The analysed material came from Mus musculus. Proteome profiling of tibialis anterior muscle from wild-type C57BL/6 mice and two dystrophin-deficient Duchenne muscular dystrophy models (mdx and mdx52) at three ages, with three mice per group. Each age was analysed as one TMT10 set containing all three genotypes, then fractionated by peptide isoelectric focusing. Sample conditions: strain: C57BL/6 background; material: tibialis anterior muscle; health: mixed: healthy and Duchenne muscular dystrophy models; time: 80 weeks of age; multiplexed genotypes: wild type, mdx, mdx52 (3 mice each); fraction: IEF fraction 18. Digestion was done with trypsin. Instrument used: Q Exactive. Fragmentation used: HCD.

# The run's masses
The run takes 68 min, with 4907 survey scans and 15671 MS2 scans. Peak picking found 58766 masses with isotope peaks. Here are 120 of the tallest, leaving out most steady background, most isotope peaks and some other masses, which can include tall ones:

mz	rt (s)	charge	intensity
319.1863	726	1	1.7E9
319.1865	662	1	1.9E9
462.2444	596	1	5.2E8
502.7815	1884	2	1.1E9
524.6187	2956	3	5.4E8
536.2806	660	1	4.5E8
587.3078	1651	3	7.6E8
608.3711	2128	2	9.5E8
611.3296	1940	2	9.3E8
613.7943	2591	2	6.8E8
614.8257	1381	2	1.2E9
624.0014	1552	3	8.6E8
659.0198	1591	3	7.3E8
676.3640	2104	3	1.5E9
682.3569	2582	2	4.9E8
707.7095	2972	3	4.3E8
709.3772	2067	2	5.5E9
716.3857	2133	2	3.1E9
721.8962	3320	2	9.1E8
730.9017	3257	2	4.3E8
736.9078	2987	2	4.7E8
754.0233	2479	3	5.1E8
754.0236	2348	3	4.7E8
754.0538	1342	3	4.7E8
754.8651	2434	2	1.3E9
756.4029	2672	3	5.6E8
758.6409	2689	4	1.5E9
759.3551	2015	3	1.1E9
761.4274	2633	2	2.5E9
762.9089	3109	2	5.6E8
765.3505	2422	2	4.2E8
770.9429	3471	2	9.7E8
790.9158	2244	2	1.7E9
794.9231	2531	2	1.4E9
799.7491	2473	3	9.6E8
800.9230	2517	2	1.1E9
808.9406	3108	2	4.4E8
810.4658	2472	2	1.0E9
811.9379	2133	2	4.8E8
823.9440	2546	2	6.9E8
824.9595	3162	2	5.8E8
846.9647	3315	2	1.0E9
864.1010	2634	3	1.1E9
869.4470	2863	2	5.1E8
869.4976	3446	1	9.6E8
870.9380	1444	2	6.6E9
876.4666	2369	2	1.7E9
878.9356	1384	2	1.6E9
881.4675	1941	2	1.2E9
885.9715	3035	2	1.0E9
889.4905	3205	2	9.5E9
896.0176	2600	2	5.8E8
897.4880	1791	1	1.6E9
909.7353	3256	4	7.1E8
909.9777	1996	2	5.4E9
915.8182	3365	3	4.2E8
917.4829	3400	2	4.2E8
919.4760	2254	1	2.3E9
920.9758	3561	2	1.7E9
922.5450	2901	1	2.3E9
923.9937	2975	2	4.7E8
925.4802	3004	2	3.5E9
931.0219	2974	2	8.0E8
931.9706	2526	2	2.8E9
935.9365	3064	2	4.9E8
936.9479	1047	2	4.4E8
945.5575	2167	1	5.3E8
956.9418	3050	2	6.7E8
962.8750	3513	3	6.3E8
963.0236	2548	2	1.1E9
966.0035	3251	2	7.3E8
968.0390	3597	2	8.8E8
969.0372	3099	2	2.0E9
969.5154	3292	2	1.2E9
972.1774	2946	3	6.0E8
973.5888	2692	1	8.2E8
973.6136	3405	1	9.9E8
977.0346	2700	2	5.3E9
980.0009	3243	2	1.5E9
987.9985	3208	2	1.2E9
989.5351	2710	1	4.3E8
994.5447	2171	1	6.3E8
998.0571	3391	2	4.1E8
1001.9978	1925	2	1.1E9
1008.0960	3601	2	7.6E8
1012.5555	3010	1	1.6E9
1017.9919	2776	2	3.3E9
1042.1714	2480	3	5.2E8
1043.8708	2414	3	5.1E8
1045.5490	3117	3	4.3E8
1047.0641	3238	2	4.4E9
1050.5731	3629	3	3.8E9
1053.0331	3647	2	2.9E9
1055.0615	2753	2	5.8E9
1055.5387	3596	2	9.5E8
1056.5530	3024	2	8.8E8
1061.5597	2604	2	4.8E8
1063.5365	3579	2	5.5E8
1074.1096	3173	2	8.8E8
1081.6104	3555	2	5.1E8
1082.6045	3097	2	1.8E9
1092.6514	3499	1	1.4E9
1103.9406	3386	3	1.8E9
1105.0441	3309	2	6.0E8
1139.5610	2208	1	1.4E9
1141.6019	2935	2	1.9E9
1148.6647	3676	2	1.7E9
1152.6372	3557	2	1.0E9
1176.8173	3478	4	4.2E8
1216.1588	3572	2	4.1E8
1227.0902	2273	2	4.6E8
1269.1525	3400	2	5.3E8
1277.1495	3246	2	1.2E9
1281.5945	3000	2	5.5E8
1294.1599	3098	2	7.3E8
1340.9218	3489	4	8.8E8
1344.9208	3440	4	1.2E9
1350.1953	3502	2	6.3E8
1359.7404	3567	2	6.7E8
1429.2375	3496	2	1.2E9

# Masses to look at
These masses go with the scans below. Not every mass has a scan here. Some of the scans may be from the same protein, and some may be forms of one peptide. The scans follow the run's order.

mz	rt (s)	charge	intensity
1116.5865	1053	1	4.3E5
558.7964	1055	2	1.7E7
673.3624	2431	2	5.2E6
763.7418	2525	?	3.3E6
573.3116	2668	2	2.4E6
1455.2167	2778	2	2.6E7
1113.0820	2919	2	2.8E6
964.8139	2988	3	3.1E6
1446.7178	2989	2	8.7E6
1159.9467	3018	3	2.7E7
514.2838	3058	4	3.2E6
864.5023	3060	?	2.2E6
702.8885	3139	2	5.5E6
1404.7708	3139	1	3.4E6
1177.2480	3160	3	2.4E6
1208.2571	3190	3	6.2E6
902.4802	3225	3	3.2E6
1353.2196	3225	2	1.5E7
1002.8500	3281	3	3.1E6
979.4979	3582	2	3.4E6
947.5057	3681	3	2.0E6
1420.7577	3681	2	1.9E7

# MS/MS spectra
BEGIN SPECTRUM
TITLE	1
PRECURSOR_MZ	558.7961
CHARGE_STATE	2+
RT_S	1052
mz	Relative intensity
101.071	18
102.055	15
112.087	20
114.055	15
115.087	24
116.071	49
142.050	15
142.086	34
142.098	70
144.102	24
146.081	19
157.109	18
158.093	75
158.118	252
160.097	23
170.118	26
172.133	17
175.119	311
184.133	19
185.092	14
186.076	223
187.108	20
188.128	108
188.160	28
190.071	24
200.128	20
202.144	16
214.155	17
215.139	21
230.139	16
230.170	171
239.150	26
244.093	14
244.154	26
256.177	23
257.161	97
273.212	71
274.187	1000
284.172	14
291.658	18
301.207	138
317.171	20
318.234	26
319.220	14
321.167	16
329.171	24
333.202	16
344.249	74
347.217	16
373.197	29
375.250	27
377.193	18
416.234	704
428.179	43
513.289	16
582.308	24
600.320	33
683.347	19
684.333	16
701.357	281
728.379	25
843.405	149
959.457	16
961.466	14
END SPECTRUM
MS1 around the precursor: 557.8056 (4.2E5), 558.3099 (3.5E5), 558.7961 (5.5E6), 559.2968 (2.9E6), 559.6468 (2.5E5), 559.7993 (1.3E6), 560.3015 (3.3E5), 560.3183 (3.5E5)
Ion assignments: 101.07 imm. Q, 112.09 imm. R-NH3, 157.11 y1-H2O, 158.09 y1-NH3, 175.12 y1, 185.09 internal PS, 230.17 whole tag, 244.09 internal QD, 256.18 y2-H2O, 257.16 y2-NH3, 273.21 a1, 274.19 y2, 301.21 b1, 416.23 b2, 428.18 internal DPSQ, 513.29 b3, 582.31 b4-H2O, 600.32 b4, 683.35 y6-H2O, 684.33 y6-NH3, 701.36 y6, 728.38 b5, 843.41 b6
Proposed peptides:
#1 [TMT6plex]-ADPSQDVR (confident)
Protein: Collagen alpha-1(VI) chain (Col6a1, Q04857)

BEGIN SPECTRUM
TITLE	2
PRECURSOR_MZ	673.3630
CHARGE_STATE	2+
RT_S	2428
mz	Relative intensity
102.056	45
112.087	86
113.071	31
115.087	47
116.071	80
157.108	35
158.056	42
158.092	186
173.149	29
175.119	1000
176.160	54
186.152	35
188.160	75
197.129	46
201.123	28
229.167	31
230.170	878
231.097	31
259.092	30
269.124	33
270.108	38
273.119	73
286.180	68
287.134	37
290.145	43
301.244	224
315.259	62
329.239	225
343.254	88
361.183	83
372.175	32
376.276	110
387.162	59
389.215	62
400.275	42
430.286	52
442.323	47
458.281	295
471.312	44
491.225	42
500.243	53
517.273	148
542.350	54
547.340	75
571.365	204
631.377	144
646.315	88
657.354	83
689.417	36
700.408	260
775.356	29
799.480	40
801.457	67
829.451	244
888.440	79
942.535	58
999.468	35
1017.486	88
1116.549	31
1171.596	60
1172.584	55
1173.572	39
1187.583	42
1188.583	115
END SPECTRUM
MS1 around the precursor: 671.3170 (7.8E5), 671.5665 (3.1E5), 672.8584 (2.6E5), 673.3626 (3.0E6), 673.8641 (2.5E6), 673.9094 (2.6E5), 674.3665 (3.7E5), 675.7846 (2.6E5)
Ion assignments: 102.06 imm. E, 112.09 imm. R-NH3, 157.11 y1-H2O, 158.09 y1-NH3, 175.12 y1, 230.17 whole tag, 231.10 internal Q[Deamidated]E-CO, 259.09 internal Q[Deamidated]E, 273.12 y2-NH3, 290.15 y2, 301.24 a1, 329.24 b1, 372.18 internal ELQ[Deamidated], 387.16 y3-NH3, 430.29 a2, 458.28 b2, 500.24 y4-NH3, 517.27 y4, 571.37 b3, 646.32 y5, 700.41 b4, 775.36 y6, 801.46 a5, 829.45 b5, 888.44 y7, 942.54 b6, 999.47 y8-H2O, 1017.49 y8, 1171.60 b8
Proposed peptides:
#1 [TMT6plex]-VELQ[Deamidated]ELNDR (confident)
Protein: Desmin (Des, P31001) (or a close relative)

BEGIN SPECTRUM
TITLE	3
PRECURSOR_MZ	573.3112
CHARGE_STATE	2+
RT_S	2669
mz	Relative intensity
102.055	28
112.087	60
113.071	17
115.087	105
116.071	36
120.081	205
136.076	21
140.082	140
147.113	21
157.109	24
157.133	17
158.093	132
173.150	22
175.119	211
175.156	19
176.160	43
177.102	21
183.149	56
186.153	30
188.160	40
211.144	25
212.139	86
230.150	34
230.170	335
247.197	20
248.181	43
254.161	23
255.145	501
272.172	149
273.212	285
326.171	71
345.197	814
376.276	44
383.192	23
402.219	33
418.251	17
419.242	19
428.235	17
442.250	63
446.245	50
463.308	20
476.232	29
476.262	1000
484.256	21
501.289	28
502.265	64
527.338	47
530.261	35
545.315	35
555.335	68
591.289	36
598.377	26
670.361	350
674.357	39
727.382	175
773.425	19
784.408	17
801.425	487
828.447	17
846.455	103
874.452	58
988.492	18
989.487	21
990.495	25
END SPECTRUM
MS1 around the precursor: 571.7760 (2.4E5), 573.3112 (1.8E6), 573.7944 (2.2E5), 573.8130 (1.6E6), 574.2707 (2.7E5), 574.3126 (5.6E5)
Ion assignments: 112.09 imm. R-NH3, 120.08 imm. F, 157.11 y1-H2O, 158.09 y1-NH3, 175.12 y1, 183.15 internal PL-CO, 211.14 internal PL, 230.17 whole tag, 254.16 y2-H2O, 255.15 y2-NH3, 272.17 y2, 326.17 internal PLD, 345.20 b1, 383.19 internal PLDG, 419.24 y3, 442.25 b2, 476.26 y4, 527.34 a3, 530.26 internal PLDGF, 555.34 b3, 591.29 y5, 670.36 b4, 727.38 b5, 801.43 y7, 846.46 a6, 874.45 b6
Proposed peptides:
#1 [TMT6plex]-DPLDGFPR (confident)
Protein: Pericentrin (Pcnt, P48725)

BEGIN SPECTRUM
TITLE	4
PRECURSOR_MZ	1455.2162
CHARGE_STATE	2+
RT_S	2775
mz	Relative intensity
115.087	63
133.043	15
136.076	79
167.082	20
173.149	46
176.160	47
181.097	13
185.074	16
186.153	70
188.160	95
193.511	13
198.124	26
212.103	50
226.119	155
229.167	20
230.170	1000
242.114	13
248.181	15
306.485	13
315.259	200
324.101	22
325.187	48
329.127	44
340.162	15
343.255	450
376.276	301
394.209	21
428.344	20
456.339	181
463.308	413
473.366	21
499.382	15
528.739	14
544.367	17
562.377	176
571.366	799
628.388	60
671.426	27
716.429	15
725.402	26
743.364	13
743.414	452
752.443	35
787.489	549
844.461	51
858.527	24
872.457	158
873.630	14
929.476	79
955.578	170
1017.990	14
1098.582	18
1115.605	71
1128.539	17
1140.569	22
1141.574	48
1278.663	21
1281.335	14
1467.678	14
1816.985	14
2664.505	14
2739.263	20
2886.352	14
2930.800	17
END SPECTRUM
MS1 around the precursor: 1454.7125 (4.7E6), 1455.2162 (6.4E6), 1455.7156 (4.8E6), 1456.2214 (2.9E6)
Ion assignments: 133.04 imm. C(cam), 136.08 imm. Y, 198.12 internal PQ-CO, 212.10 internal PN, 226.12 internal PQ, 230.17 whole tag, 315.26 a1, 324.10 internal YC[Carbamidomethyl], 325.19 internal PQV, 329.13 internal C[Carbamidomethyl]PA, 343.26 b1, 376.28 y1, 394.21 internal PAPQ, 428.34 a2, 456.34 b2, 463.31 y2, 544.37 y3-H2O, 562.38 y3, 571.37 b3, 628.39 b4, 725.40 b5-H2O, 743.41 b5, 787.49 y5, 844.46 a6, 858.53 y6, 872.46 b6, 929.48 b7, 955.58 y7, 1098.58 y8-NH3, 1115.61 y8, 1140.57 b9, 1141.57 b9 M+1, 1278.66 y9
Proposed peptides:
#1 [TMT6plex]-LLDGDEGPNTGGM[Oxidation]GAYC[Carbamidomethyl]PAPQVSK[TMT6plex] at M+1 (confident)
Protein: Trifunctional purine biosynthetic protein adenosine-3 (Gart, Q64737)

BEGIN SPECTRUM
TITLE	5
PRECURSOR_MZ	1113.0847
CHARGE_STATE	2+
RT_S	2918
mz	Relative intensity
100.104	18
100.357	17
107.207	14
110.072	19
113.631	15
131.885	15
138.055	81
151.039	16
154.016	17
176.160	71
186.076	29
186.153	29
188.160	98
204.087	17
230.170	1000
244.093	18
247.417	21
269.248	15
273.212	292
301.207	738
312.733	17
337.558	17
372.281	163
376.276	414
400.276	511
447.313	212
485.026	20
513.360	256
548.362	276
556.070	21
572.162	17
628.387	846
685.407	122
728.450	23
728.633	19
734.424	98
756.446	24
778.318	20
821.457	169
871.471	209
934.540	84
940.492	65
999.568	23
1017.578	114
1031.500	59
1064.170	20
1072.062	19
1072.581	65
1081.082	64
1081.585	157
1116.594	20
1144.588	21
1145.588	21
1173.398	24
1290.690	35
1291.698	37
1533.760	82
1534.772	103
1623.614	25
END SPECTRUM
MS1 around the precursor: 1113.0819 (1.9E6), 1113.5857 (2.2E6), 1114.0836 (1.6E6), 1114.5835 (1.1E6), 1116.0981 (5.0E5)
Ion assignments: 230.17 whole tag, 244.09 internal DGA, 273.21 a1, 301.21 b1, 372.28 a2, 376.28 y1, 400.28 b2, 447.31 y2, 513.36 b3, 548.36 y3, 628.39 b4, 685.41 b5, 728.45 a6, 734.42 y5, 756.45 b6, 821.46 y6, 871.47 b7, 934.54 y7, 1017.58 y8-CH4SO, 1031.50 b8, 1081.08 precursor-CH4SO 2+, 1081.59 y8, 1116.59 a9, 1144.59 b9, 1145.59 b9 M+1, 1290.69 y10-CH4SO, 1291.70 y10-CH4SO M+1
Proposed peptides:
#1 [TMT6plex]-AVLDGADC[Carbamidomethyl]IM[Oxidation]LSGETAK[TMT6plex] (confident)
Protein: Pyruvate kinase PKM (Pkm, P52480) (or a close relative)

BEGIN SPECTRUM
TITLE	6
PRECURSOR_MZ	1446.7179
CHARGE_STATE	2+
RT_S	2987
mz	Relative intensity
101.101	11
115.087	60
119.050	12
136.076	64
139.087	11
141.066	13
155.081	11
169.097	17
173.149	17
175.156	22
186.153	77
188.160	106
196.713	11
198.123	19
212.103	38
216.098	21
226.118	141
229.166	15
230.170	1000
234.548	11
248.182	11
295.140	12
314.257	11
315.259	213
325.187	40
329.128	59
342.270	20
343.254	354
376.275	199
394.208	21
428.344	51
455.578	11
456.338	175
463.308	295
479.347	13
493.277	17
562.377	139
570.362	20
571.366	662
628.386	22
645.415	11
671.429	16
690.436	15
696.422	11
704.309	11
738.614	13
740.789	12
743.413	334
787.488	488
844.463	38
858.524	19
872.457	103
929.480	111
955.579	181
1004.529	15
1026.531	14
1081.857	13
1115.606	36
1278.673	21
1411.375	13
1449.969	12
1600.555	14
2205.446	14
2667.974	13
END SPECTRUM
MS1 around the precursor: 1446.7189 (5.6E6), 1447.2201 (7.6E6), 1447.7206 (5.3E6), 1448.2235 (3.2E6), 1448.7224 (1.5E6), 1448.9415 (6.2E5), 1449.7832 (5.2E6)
Ion assignments: 136.08 imm. Y, 155.08 internal GP, 169.10 internal PA, 198.12 internal PQ-CO, 212.10 internal PN, 216.10 internal NT, 226.12 internal PQ, 230.17 whole tag, 315.26 a1, 325.19 internal PQV, 329.13 internal C[Carbamidomethyl]PA, 343.25 b1, 376.28 y1, 394.21 internal PAPQ, 428.34 a2, 456.34 b2, 463.31 y2, 493.28 internal PAPQV, 562.38 y3, 571.37 b3, 628.39 b4, 690.44 y4, 743.41 b5, 787.49 y5, 844.46 a6, 858.52 y6, 872.46 b6, 929.48 b7, 955.58 y7, 1026.53 b8, 1115.61 y8, 1278.67 y9
Proposed peptides:
#1 [TMT6plex]-LLDGDEGPNTGGMGAYC[Carbamidomethyl]PAPQVSK[TMT6plex] (confident)
Protein: Trifunctional purine biosynthetic protein adenosine-3 (Gart, Q64737)

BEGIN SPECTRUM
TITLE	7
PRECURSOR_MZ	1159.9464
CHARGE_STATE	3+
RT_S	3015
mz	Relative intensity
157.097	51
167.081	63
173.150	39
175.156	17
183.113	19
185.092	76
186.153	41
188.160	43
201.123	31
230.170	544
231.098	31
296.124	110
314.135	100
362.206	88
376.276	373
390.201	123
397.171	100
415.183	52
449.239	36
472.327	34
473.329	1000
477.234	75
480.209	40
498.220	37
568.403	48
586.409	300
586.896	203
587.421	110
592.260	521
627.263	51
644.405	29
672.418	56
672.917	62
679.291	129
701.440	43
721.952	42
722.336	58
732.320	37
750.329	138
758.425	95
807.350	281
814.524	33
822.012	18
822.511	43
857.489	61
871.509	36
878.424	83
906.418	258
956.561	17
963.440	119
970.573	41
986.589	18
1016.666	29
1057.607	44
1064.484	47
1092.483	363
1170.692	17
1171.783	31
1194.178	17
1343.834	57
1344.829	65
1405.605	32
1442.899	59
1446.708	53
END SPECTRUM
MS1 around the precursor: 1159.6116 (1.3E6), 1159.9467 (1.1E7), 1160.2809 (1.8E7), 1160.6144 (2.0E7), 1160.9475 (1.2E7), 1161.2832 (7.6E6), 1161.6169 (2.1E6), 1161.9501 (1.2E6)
Ion assignments: 157.10 internal GV, 167.08 internal PS-H2O, 183.11 internal VT-H2O, 185.09 internal PS, 201.12 internal VT, 230.17 whole tag, 231.10 internal ET, 296.12 internal EPS-H2O, 314.14 internal EPS, 362.21 a1, 376.28 y1, 390.20 b1, 415.18 internal PSET, 449.24 a2, 473.33 y2, 477.23 b2, 568.40 y3-H2O, 586.41 y3, 592.26 b3, 672.42 y8 2+, 672.92 y8 2+ M+1, 679.29 b4, 701.44 y4, 721.95 y9 2+, 722.34 a5, 732.32 b5-H2O, 750.33 b5, 807.35 b6, 814.52 y5, 822.01 y11 2+, 878.42 a7, 906.42 b7, 963.44 b8, 986.59 y14 2+, 1064.48 a9, 1092.48 b9, 1171.78 y6, 1343.83 y8, 1344.83 y8 M+1, 1405.61 b12, 1442.90 y9, 1446.71 b24 2+
Proposed peptides:
#1 [TMT6plex]-C[Carbamidomethyl]SN[Deamidated]SAGVGEPSETTEVTVVGDK[TMT6plex]LDIPK[TMT6plex] (confident)
Protein: Myomesin-1 (Myom1, Q62234)

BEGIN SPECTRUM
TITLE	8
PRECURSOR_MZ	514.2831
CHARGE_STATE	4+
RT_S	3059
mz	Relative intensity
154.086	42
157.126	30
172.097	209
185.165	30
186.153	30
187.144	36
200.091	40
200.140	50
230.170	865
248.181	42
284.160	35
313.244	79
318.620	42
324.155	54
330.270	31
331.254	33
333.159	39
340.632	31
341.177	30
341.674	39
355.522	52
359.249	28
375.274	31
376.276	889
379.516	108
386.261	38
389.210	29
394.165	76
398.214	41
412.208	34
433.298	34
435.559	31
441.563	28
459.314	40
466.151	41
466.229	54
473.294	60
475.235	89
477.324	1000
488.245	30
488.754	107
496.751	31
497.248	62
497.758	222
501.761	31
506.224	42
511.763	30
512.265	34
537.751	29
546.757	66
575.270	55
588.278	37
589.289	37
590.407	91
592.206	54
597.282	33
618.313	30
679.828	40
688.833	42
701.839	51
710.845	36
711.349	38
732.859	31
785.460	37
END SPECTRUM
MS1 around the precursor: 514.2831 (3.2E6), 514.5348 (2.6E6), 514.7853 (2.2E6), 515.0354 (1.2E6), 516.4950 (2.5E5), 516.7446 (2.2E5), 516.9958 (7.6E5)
Ion assignments: 230.17 whole tag, 359.25 y1-NH3, 376.28 y1, 459.31 y2-H2O, 477.32 y2, 590.41 y3, 732.86 b10 2+
Proposed peptides:
#1 [TMT6plex]-NRDLGREIENLTK[TMT6plex] and a calcium ion in place of two protons (+37.947 Da), position not fixed by the fragments (possible)
Protein: Filamin A-interacting protein 1-like (Filip1l, Q6P6L0), if the peptide is right

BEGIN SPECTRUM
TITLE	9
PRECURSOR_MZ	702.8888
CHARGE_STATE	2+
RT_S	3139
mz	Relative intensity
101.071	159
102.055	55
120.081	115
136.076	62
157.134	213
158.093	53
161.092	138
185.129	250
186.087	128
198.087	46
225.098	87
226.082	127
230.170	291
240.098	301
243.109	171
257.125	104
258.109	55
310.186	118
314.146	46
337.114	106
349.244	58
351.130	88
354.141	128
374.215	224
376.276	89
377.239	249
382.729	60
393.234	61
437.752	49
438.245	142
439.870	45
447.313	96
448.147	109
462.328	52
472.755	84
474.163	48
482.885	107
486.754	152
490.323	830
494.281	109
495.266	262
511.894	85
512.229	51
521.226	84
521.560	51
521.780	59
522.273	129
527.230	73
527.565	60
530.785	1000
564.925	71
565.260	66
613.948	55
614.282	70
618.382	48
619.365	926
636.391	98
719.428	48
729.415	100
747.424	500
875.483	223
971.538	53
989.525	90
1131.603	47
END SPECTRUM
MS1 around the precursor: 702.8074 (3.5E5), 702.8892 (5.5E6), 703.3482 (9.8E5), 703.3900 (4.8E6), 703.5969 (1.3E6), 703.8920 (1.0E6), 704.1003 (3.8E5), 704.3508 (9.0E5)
Ion assignments: 101.07 imm. Q, 102.06 imm. E, 120.08 imm. F, 161.09 y2, 230.17 whole tag, 257.13 internal NAA, 314.15 internal QNA, 349.24 a1, 377.24 b1, 462.33 a2, 490.32 b2, 619.37 b3, 719.43 a4, 729.42 b4-H2O, 747.42 b4, 875.48 b5, 989.53 b6, 1131.60 b8
Proposed peptides:
#1 [TMT6plex]-FLEQQNAALAA (confident)
Protein: Desmin (Des, P31001)

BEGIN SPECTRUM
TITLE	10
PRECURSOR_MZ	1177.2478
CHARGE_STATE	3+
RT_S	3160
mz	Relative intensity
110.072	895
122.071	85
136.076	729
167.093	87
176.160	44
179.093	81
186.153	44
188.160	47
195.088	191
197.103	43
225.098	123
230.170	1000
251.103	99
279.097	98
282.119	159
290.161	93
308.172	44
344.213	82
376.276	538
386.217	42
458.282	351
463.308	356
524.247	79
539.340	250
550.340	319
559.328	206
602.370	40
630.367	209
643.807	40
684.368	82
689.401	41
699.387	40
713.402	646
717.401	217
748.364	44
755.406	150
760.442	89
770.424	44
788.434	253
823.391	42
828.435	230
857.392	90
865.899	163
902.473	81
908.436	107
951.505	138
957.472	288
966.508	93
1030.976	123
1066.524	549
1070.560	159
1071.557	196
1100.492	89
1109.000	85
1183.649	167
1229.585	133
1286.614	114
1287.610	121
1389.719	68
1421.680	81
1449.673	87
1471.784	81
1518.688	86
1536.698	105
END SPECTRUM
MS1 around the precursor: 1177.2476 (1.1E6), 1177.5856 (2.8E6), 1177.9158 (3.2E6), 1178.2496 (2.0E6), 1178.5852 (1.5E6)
Ion assignments: 110.07 imm. H, 136.08 imm. Y, 167.09 internal HG-CO, 195.09 internal HG, 197.10 internal SH-CO, 225.10 internal SH, 230.17 whole tag, 251.10 internal YS, 279.10 internal YD, 282.12 internal SHG, 308.17 internal HGL, 376.28 y1, 458.28 b1, 463.31 y2, 550.34 y3, 559.33 b2, 602.37 a3, 630.37 b3, 643.81 b9 2+, 689.40 a4, 699.39 b4-H2O, 713.40 y4, 717.40 b4, 760.44 a5, 770.42 b5-H2O, 788.43 b5, 828.44 y5, 857.39 b13-NH3 2+, 865.90 b13 2+, 951.51 b6, 957.47 y6, 1066.52 b7, 1070.56 y7, 1071.56 y7 M+1, 1109.00 b18-NH3 2+, 1183.65 y8, 1229.59 b8, 1286.61 b9, 1287.61 b9 M+1, 1421.68 a10, 1449.67 b10, 1518.69 b11-H2O, 1536.70 b11
Proposed peptides:
#1 [TMT6plex]-K[Succinyl]TASAYDYGYSHGLTDSSLLLEDYSSK[TMT6plex] (probable)
Protein: Myomesin-1 (Myom1, Q62234)

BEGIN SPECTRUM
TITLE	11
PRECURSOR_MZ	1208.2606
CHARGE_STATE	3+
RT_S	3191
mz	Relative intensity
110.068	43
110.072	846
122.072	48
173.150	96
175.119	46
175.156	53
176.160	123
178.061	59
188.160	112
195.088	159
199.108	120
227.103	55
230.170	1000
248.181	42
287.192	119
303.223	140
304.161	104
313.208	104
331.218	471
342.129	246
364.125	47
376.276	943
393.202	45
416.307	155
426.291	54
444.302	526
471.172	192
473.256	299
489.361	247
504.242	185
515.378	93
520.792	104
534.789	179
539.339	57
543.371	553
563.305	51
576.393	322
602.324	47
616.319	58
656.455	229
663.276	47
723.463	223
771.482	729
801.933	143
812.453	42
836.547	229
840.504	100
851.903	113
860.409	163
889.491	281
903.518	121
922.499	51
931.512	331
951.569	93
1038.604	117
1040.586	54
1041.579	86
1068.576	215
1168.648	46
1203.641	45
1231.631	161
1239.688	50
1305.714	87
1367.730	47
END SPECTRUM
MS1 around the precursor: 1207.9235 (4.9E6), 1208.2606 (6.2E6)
Ion assignments: 110.07 imm. H, 195.09 internal GH, 199.11 internal PE-CO, 227.10 internal PE, 230.17 whole tag, 303.22 a1, 331.22 b1, 342.13 internal PED, 376.28 y1, 416.31 a2, 426.29 b2-H2O, 444.30 b2, 471.17 internal PEDE, 489.36 y2, 515.38 a3, 534.79 b7 2+, 543.37 b3, 576.39 y3, 616.32 b8 2+, 656.46 b4, 723.46 y4, 771.48 b5, 836.55 y5, 903.52 a6, 931.51 b6, 951.57 y6, 1038.60 y7, 1068.58 b7, 1203.64 a8, 1231.63 b8, 1367.73 y10
Proposed peptides:
#1 [TMT6plex]-TLVLDC[Carbamidomethyl]HYPEDEIGHEDEAESDIFSIK[TMT6plex] at M+3 (confident)
Protein: Complement component 1 Q subcomponent-binding protein, mitochondrial (C1qbp, Q8R5L1)

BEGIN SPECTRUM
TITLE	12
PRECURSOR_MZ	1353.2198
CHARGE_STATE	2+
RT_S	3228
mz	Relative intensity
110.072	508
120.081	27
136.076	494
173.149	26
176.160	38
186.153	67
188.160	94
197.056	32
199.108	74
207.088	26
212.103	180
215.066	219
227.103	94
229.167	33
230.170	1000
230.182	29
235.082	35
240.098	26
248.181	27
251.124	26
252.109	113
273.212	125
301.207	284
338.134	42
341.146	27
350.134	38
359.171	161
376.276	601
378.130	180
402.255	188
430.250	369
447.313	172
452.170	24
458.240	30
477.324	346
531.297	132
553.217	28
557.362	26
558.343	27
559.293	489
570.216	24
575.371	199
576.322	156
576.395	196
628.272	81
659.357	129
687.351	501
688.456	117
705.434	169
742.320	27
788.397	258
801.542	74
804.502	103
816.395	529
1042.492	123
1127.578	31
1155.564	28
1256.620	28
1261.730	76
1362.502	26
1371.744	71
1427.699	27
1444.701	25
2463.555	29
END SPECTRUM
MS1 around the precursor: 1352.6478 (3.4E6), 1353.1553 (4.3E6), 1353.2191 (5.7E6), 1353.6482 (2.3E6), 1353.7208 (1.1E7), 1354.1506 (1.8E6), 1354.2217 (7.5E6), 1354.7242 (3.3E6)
Ion assignments: 120.08 imm. F, 199.11 internal TP, 212.10 internal PN, 227.10 internal EP, 230.17 whole tag, 273.21 a1, 301.21 b1, 359.17 internal PNF, 376.28 y1, 402.26 a2, 430.25 b2, 458.24 internal PNFV, 477.32 y2, 531.30 a3, 559.29 b3, 576.40 y3, 659.36 a4, 687.35 b4, 705.43 y4, 788.40 a5, 804.50 y5, 816.40 b5, 1042.49 b7, 1127.58 a8, 1155.56 b8, 1256.62 b9, 1261.73 y9, 1444.70 b11
Proposed peptides:
#1 [TMT6plex]-AEEQEPELTSTPNFVVEVTK[TMT6plex] (confident)
Protein: Complement component 1 Q subcomponent-binding protein, mitochondrial (C1qbp, Q8R5L1)

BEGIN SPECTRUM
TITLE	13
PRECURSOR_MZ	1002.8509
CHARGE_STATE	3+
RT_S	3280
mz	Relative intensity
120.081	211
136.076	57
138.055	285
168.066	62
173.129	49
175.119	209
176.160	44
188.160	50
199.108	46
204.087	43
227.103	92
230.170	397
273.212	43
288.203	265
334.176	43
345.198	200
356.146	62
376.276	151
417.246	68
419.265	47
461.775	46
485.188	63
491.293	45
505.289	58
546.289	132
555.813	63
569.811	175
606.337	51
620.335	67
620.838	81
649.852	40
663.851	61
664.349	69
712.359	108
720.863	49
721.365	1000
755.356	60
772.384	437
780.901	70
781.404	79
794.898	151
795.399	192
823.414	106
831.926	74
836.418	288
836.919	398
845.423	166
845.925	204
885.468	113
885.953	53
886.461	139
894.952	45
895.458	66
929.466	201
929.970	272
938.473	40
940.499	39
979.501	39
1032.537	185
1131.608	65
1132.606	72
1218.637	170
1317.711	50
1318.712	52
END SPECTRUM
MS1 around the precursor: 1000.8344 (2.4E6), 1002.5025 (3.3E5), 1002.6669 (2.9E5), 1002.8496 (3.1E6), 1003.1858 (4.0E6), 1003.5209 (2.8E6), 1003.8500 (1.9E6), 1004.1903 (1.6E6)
Ion assignments: 120.08 imm. F, 136.08 imm. Y, 175.12 y1, 199.11 internal PE-CO, 227.10 internal PE, 230.17 whole tag, 288.20 y2, 334.18 internal SVF, 345.20 b1, 356.15 internal PEE, 417.25 y3, 461.78 b4 2+, 485.19 internal PEEE, 505.29 b5 2+, 546.29 y4, 569.81 b6 2+, 620.34 b7 2+, 620.84 b7 2+ M+1, 663.85 b8 2+, 664.35 b8 2+ M+1, 712.36 b9-H2O 2+, 721.37 b9 2+, 755.36 y6-NH3, 772.38 y6, 794.90 b10 2+, 795.40 b10 2+ M+1, 831.93 y14-H2O 2+, 836.42 b11-H2O 2+, 836.92 b11-H2O 2+ M+1, 845.42 b11 2+, 845.93 b11 2+ M+1, 885.47 y7, 885.95 b12-H2O 2+, 894.95 b12 2+, 895.46 b12 2+ M+1, 929.47 b13-H2O 2+, 929.97 b13-H2O 2+ M+1, 938.47 b13 2+, 979.50 b14-NH3 2+, 1032.54 y8, 1131.61 y9, 1132.61 y9 M+1, 1218.64 y10, 1317.71 y11, 1318.71 y11 M+1
Proposed peptides:
#1 [TMT6plex]-N[Deamidated]K[TMT6plex]YGSETSDFTVSVFIPEEELR (confident)
Protein: Myomesin-1 (Myom1, Q62234)

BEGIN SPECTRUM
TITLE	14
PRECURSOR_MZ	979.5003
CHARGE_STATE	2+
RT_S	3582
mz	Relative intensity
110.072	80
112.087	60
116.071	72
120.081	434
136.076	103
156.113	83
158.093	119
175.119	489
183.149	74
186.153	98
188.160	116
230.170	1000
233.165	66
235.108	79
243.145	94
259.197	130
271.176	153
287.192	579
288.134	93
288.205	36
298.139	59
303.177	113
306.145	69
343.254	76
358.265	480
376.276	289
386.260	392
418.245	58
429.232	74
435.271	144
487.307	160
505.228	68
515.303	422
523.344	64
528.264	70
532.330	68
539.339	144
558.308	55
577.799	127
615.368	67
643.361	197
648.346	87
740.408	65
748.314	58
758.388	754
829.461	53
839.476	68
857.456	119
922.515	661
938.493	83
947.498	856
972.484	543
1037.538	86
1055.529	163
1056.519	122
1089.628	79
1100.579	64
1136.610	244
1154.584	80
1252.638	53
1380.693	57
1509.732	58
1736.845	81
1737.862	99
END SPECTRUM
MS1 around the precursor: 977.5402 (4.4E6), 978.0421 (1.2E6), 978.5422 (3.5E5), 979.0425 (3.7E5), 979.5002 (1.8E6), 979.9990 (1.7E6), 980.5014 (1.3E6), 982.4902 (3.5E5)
Ion assignments: 112.09 imm. R-NH3, 120.08 imm. F, 158.09 y1-NH3, 175.12 y1, 230.17 whole tag, 235.11 internal SF, 259.20 a1, 271.18 y2-NH3, 287.19 b1, 288.13 internal FAS-H2O, 288.21 y2, 306.15 internal FAS, 358.27 a2, 386.26 b2, 418.25 y3-NH3, 435.27 y3, 487.31 a3, 515.30 b3, 615.37 a4, 643.36 b4, 740.41 y6, 758.39 b5, 829.46 a6, 839.48 y7, 857.46 b6, 922.52 y8-CH4SO, 947.50 precursor-CH4SO 2+, 972.48 b7, 1037.54 y9-CH4SO, 1136.61 y10-CH4SO, 1154.58 b9-CH4SO
Proposed peptides:
#1 [TMT6plex]-GVEQDVDM[Oxidation]VFASFIR (confident)
Protein: Pyruvate kinase PKM (Pkm, P52480)

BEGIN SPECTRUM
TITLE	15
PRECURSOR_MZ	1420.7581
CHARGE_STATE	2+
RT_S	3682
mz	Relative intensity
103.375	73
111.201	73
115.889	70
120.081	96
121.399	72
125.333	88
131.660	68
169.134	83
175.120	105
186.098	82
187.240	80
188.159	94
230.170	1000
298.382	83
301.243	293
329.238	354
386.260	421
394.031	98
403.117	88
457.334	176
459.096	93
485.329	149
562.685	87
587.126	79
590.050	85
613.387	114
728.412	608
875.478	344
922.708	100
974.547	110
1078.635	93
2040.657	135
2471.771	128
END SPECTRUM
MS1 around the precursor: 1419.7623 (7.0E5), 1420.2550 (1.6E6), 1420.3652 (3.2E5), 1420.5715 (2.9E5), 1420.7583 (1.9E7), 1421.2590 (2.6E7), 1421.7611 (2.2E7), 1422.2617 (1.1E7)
Ion assignments: 120.08 imm. F, 175.12 y1, 230.17 whole tag, 301.24 a1, 329.24 b1, 386.26 b2, 457.33 a3, 485.33 b3, 613.39 b4, 728.41 b5, 875.48 b6, 974.55 b7
Proposed peptides:
#1 [TMT6plex]-VGVQDFVLLENFTSEAAFIENLR (probable)
Protein: Unconventional myosin-Ic (Myo1c, Q9WTI7)

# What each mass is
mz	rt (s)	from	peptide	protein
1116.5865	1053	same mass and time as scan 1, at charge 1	[TMT6plex]-ADPSQDVR	Col6a1
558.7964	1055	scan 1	[TMT6plex]-ADPSQDVR	Col6a1
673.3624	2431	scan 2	[TMT6plex]-VELQ[Deamidated]ELNDR	Des (or a close relative)
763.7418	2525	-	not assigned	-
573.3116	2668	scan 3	[TMT6plex]-DPLDGFPR	Pcnt
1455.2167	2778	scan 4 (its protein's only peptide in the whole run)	[TMT6plex]-LLDGDEGPNTGGM[Oxidation]GAYC[Carbamidomethyl]PAPQVSK[TMT6plex] at M+1	Gart (rests on one peptide)
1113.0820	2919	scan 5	[TMT6plex]-AVLDGADC[Carbamidomethyl]IM[Oxidation]LSGETAK[TMT6plex]	Pkm (or a close relative)
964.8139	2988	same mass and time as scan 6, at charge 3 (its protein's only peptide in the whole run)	[TMT6plex]-LLDGDEGPNTGGMGAYC[Carbamidomethyl]PAPQVSK[TMT6plex]	Gart (rests on one peptide)
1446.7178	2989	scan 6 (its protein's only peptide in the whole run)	[TMT6plex]-LLDGDEGPNTGGMGAYC[Carbamidomethyl]PAPQVSK[TMT6plex]	Gart (rests on one peptide)
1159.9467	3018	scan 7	[TMT6plex]-C[Carbamidomethyl]SN[Deamidated]SAGVGEPSETTEVTVVGDK[TMT6plex]LDIPK[TMT6plex]	Myom1
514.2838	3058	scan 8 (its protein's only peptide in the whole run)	[TMT6plex]-NRDLGREIENLTK[TMT6plex] + a calcium ion in place of two protons (+37.947 Da) (site open) (only a guess)	Filip1l, if the peptide is right (rests on one peptide)
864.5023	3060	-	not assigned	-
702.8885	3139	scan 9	[TMT6plex]-FLEQQNAALAA	Des
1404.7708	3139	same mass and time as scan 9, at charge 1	[TMT6plex]-FLEQQNAALAA	Des
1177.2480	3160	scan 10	[TMT6plex]-K[Succinyl]TASAYDYGYSHGLTDSSLLLEDYSSK[TMT6plex]	Myom1
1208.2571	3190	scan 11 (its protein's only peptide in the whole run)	[TMT6plex]-TLVLDC[Carbamidomethyl]HYPEDEIGHEDEAESDIFSIK[TMT6plex] at M+3	C1qbp (rests on one peptide)
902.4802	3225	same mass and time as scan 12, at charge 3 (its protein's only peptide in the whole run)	[TMT6plex]-AEEQEPELTSTPNFVVEVTK[TMT6plex]	C1qbp (rests on one peptide)
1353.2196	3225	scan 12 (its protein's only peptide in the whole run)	[TMT6plex]-AEEQEPELTSTPNFVVEVTK[TMT6plex]	C1qbp (rests on one peptide)
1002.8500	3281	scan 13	[TMT6plex]-N[Deamidated]K[TMT6plex]YGSETSDFTVSVFIPEEELR	Myom1
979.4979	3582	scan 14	[TMT6plex]-GVEQDVDM[Oxidation]VFASFIR	Pkm
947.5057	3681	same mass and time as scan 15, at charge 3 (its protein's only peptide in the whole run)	[TMT6plex]-VGVQDFVLLENFTSEAAFIENLR	Myo1c (rests on one peptide)
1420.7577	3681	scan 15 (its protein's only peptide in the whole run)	[TMT6plex]-VGVQDFVLLENFTSEAAFIENLR	Myo1c (rests on one peptide)

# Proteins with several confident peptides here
- Scans 2 and 9: 2 peptides of Desmin (Des, P31001). These scans cover residues 109-117 and 127-137 of its 469 residues. 1 of the peptides could also come from a close relative.
- Scans 5 and 14: 2 peptides of Pyruvate kinase PKM (Pkm, P52480). These scans cover residues 232-246 and 351-367 of its 531 residues. 1 of the peptides could also come from a close relative.
- Scans 7, 10 and 13: 3 peptides of Myomesin-1 (Myom1, Q62234). These scans cover residues 96-122, 694-720 and 1632-1653 of its 1667 residues.
- Scans 11 and 12: 2 peptides of Complement component 1 Q subcomponent-binding protein, mitochondrial (C1qbp, Q8R5L1). These scans cover residues 153-172 and 178-204 of its 279 residues.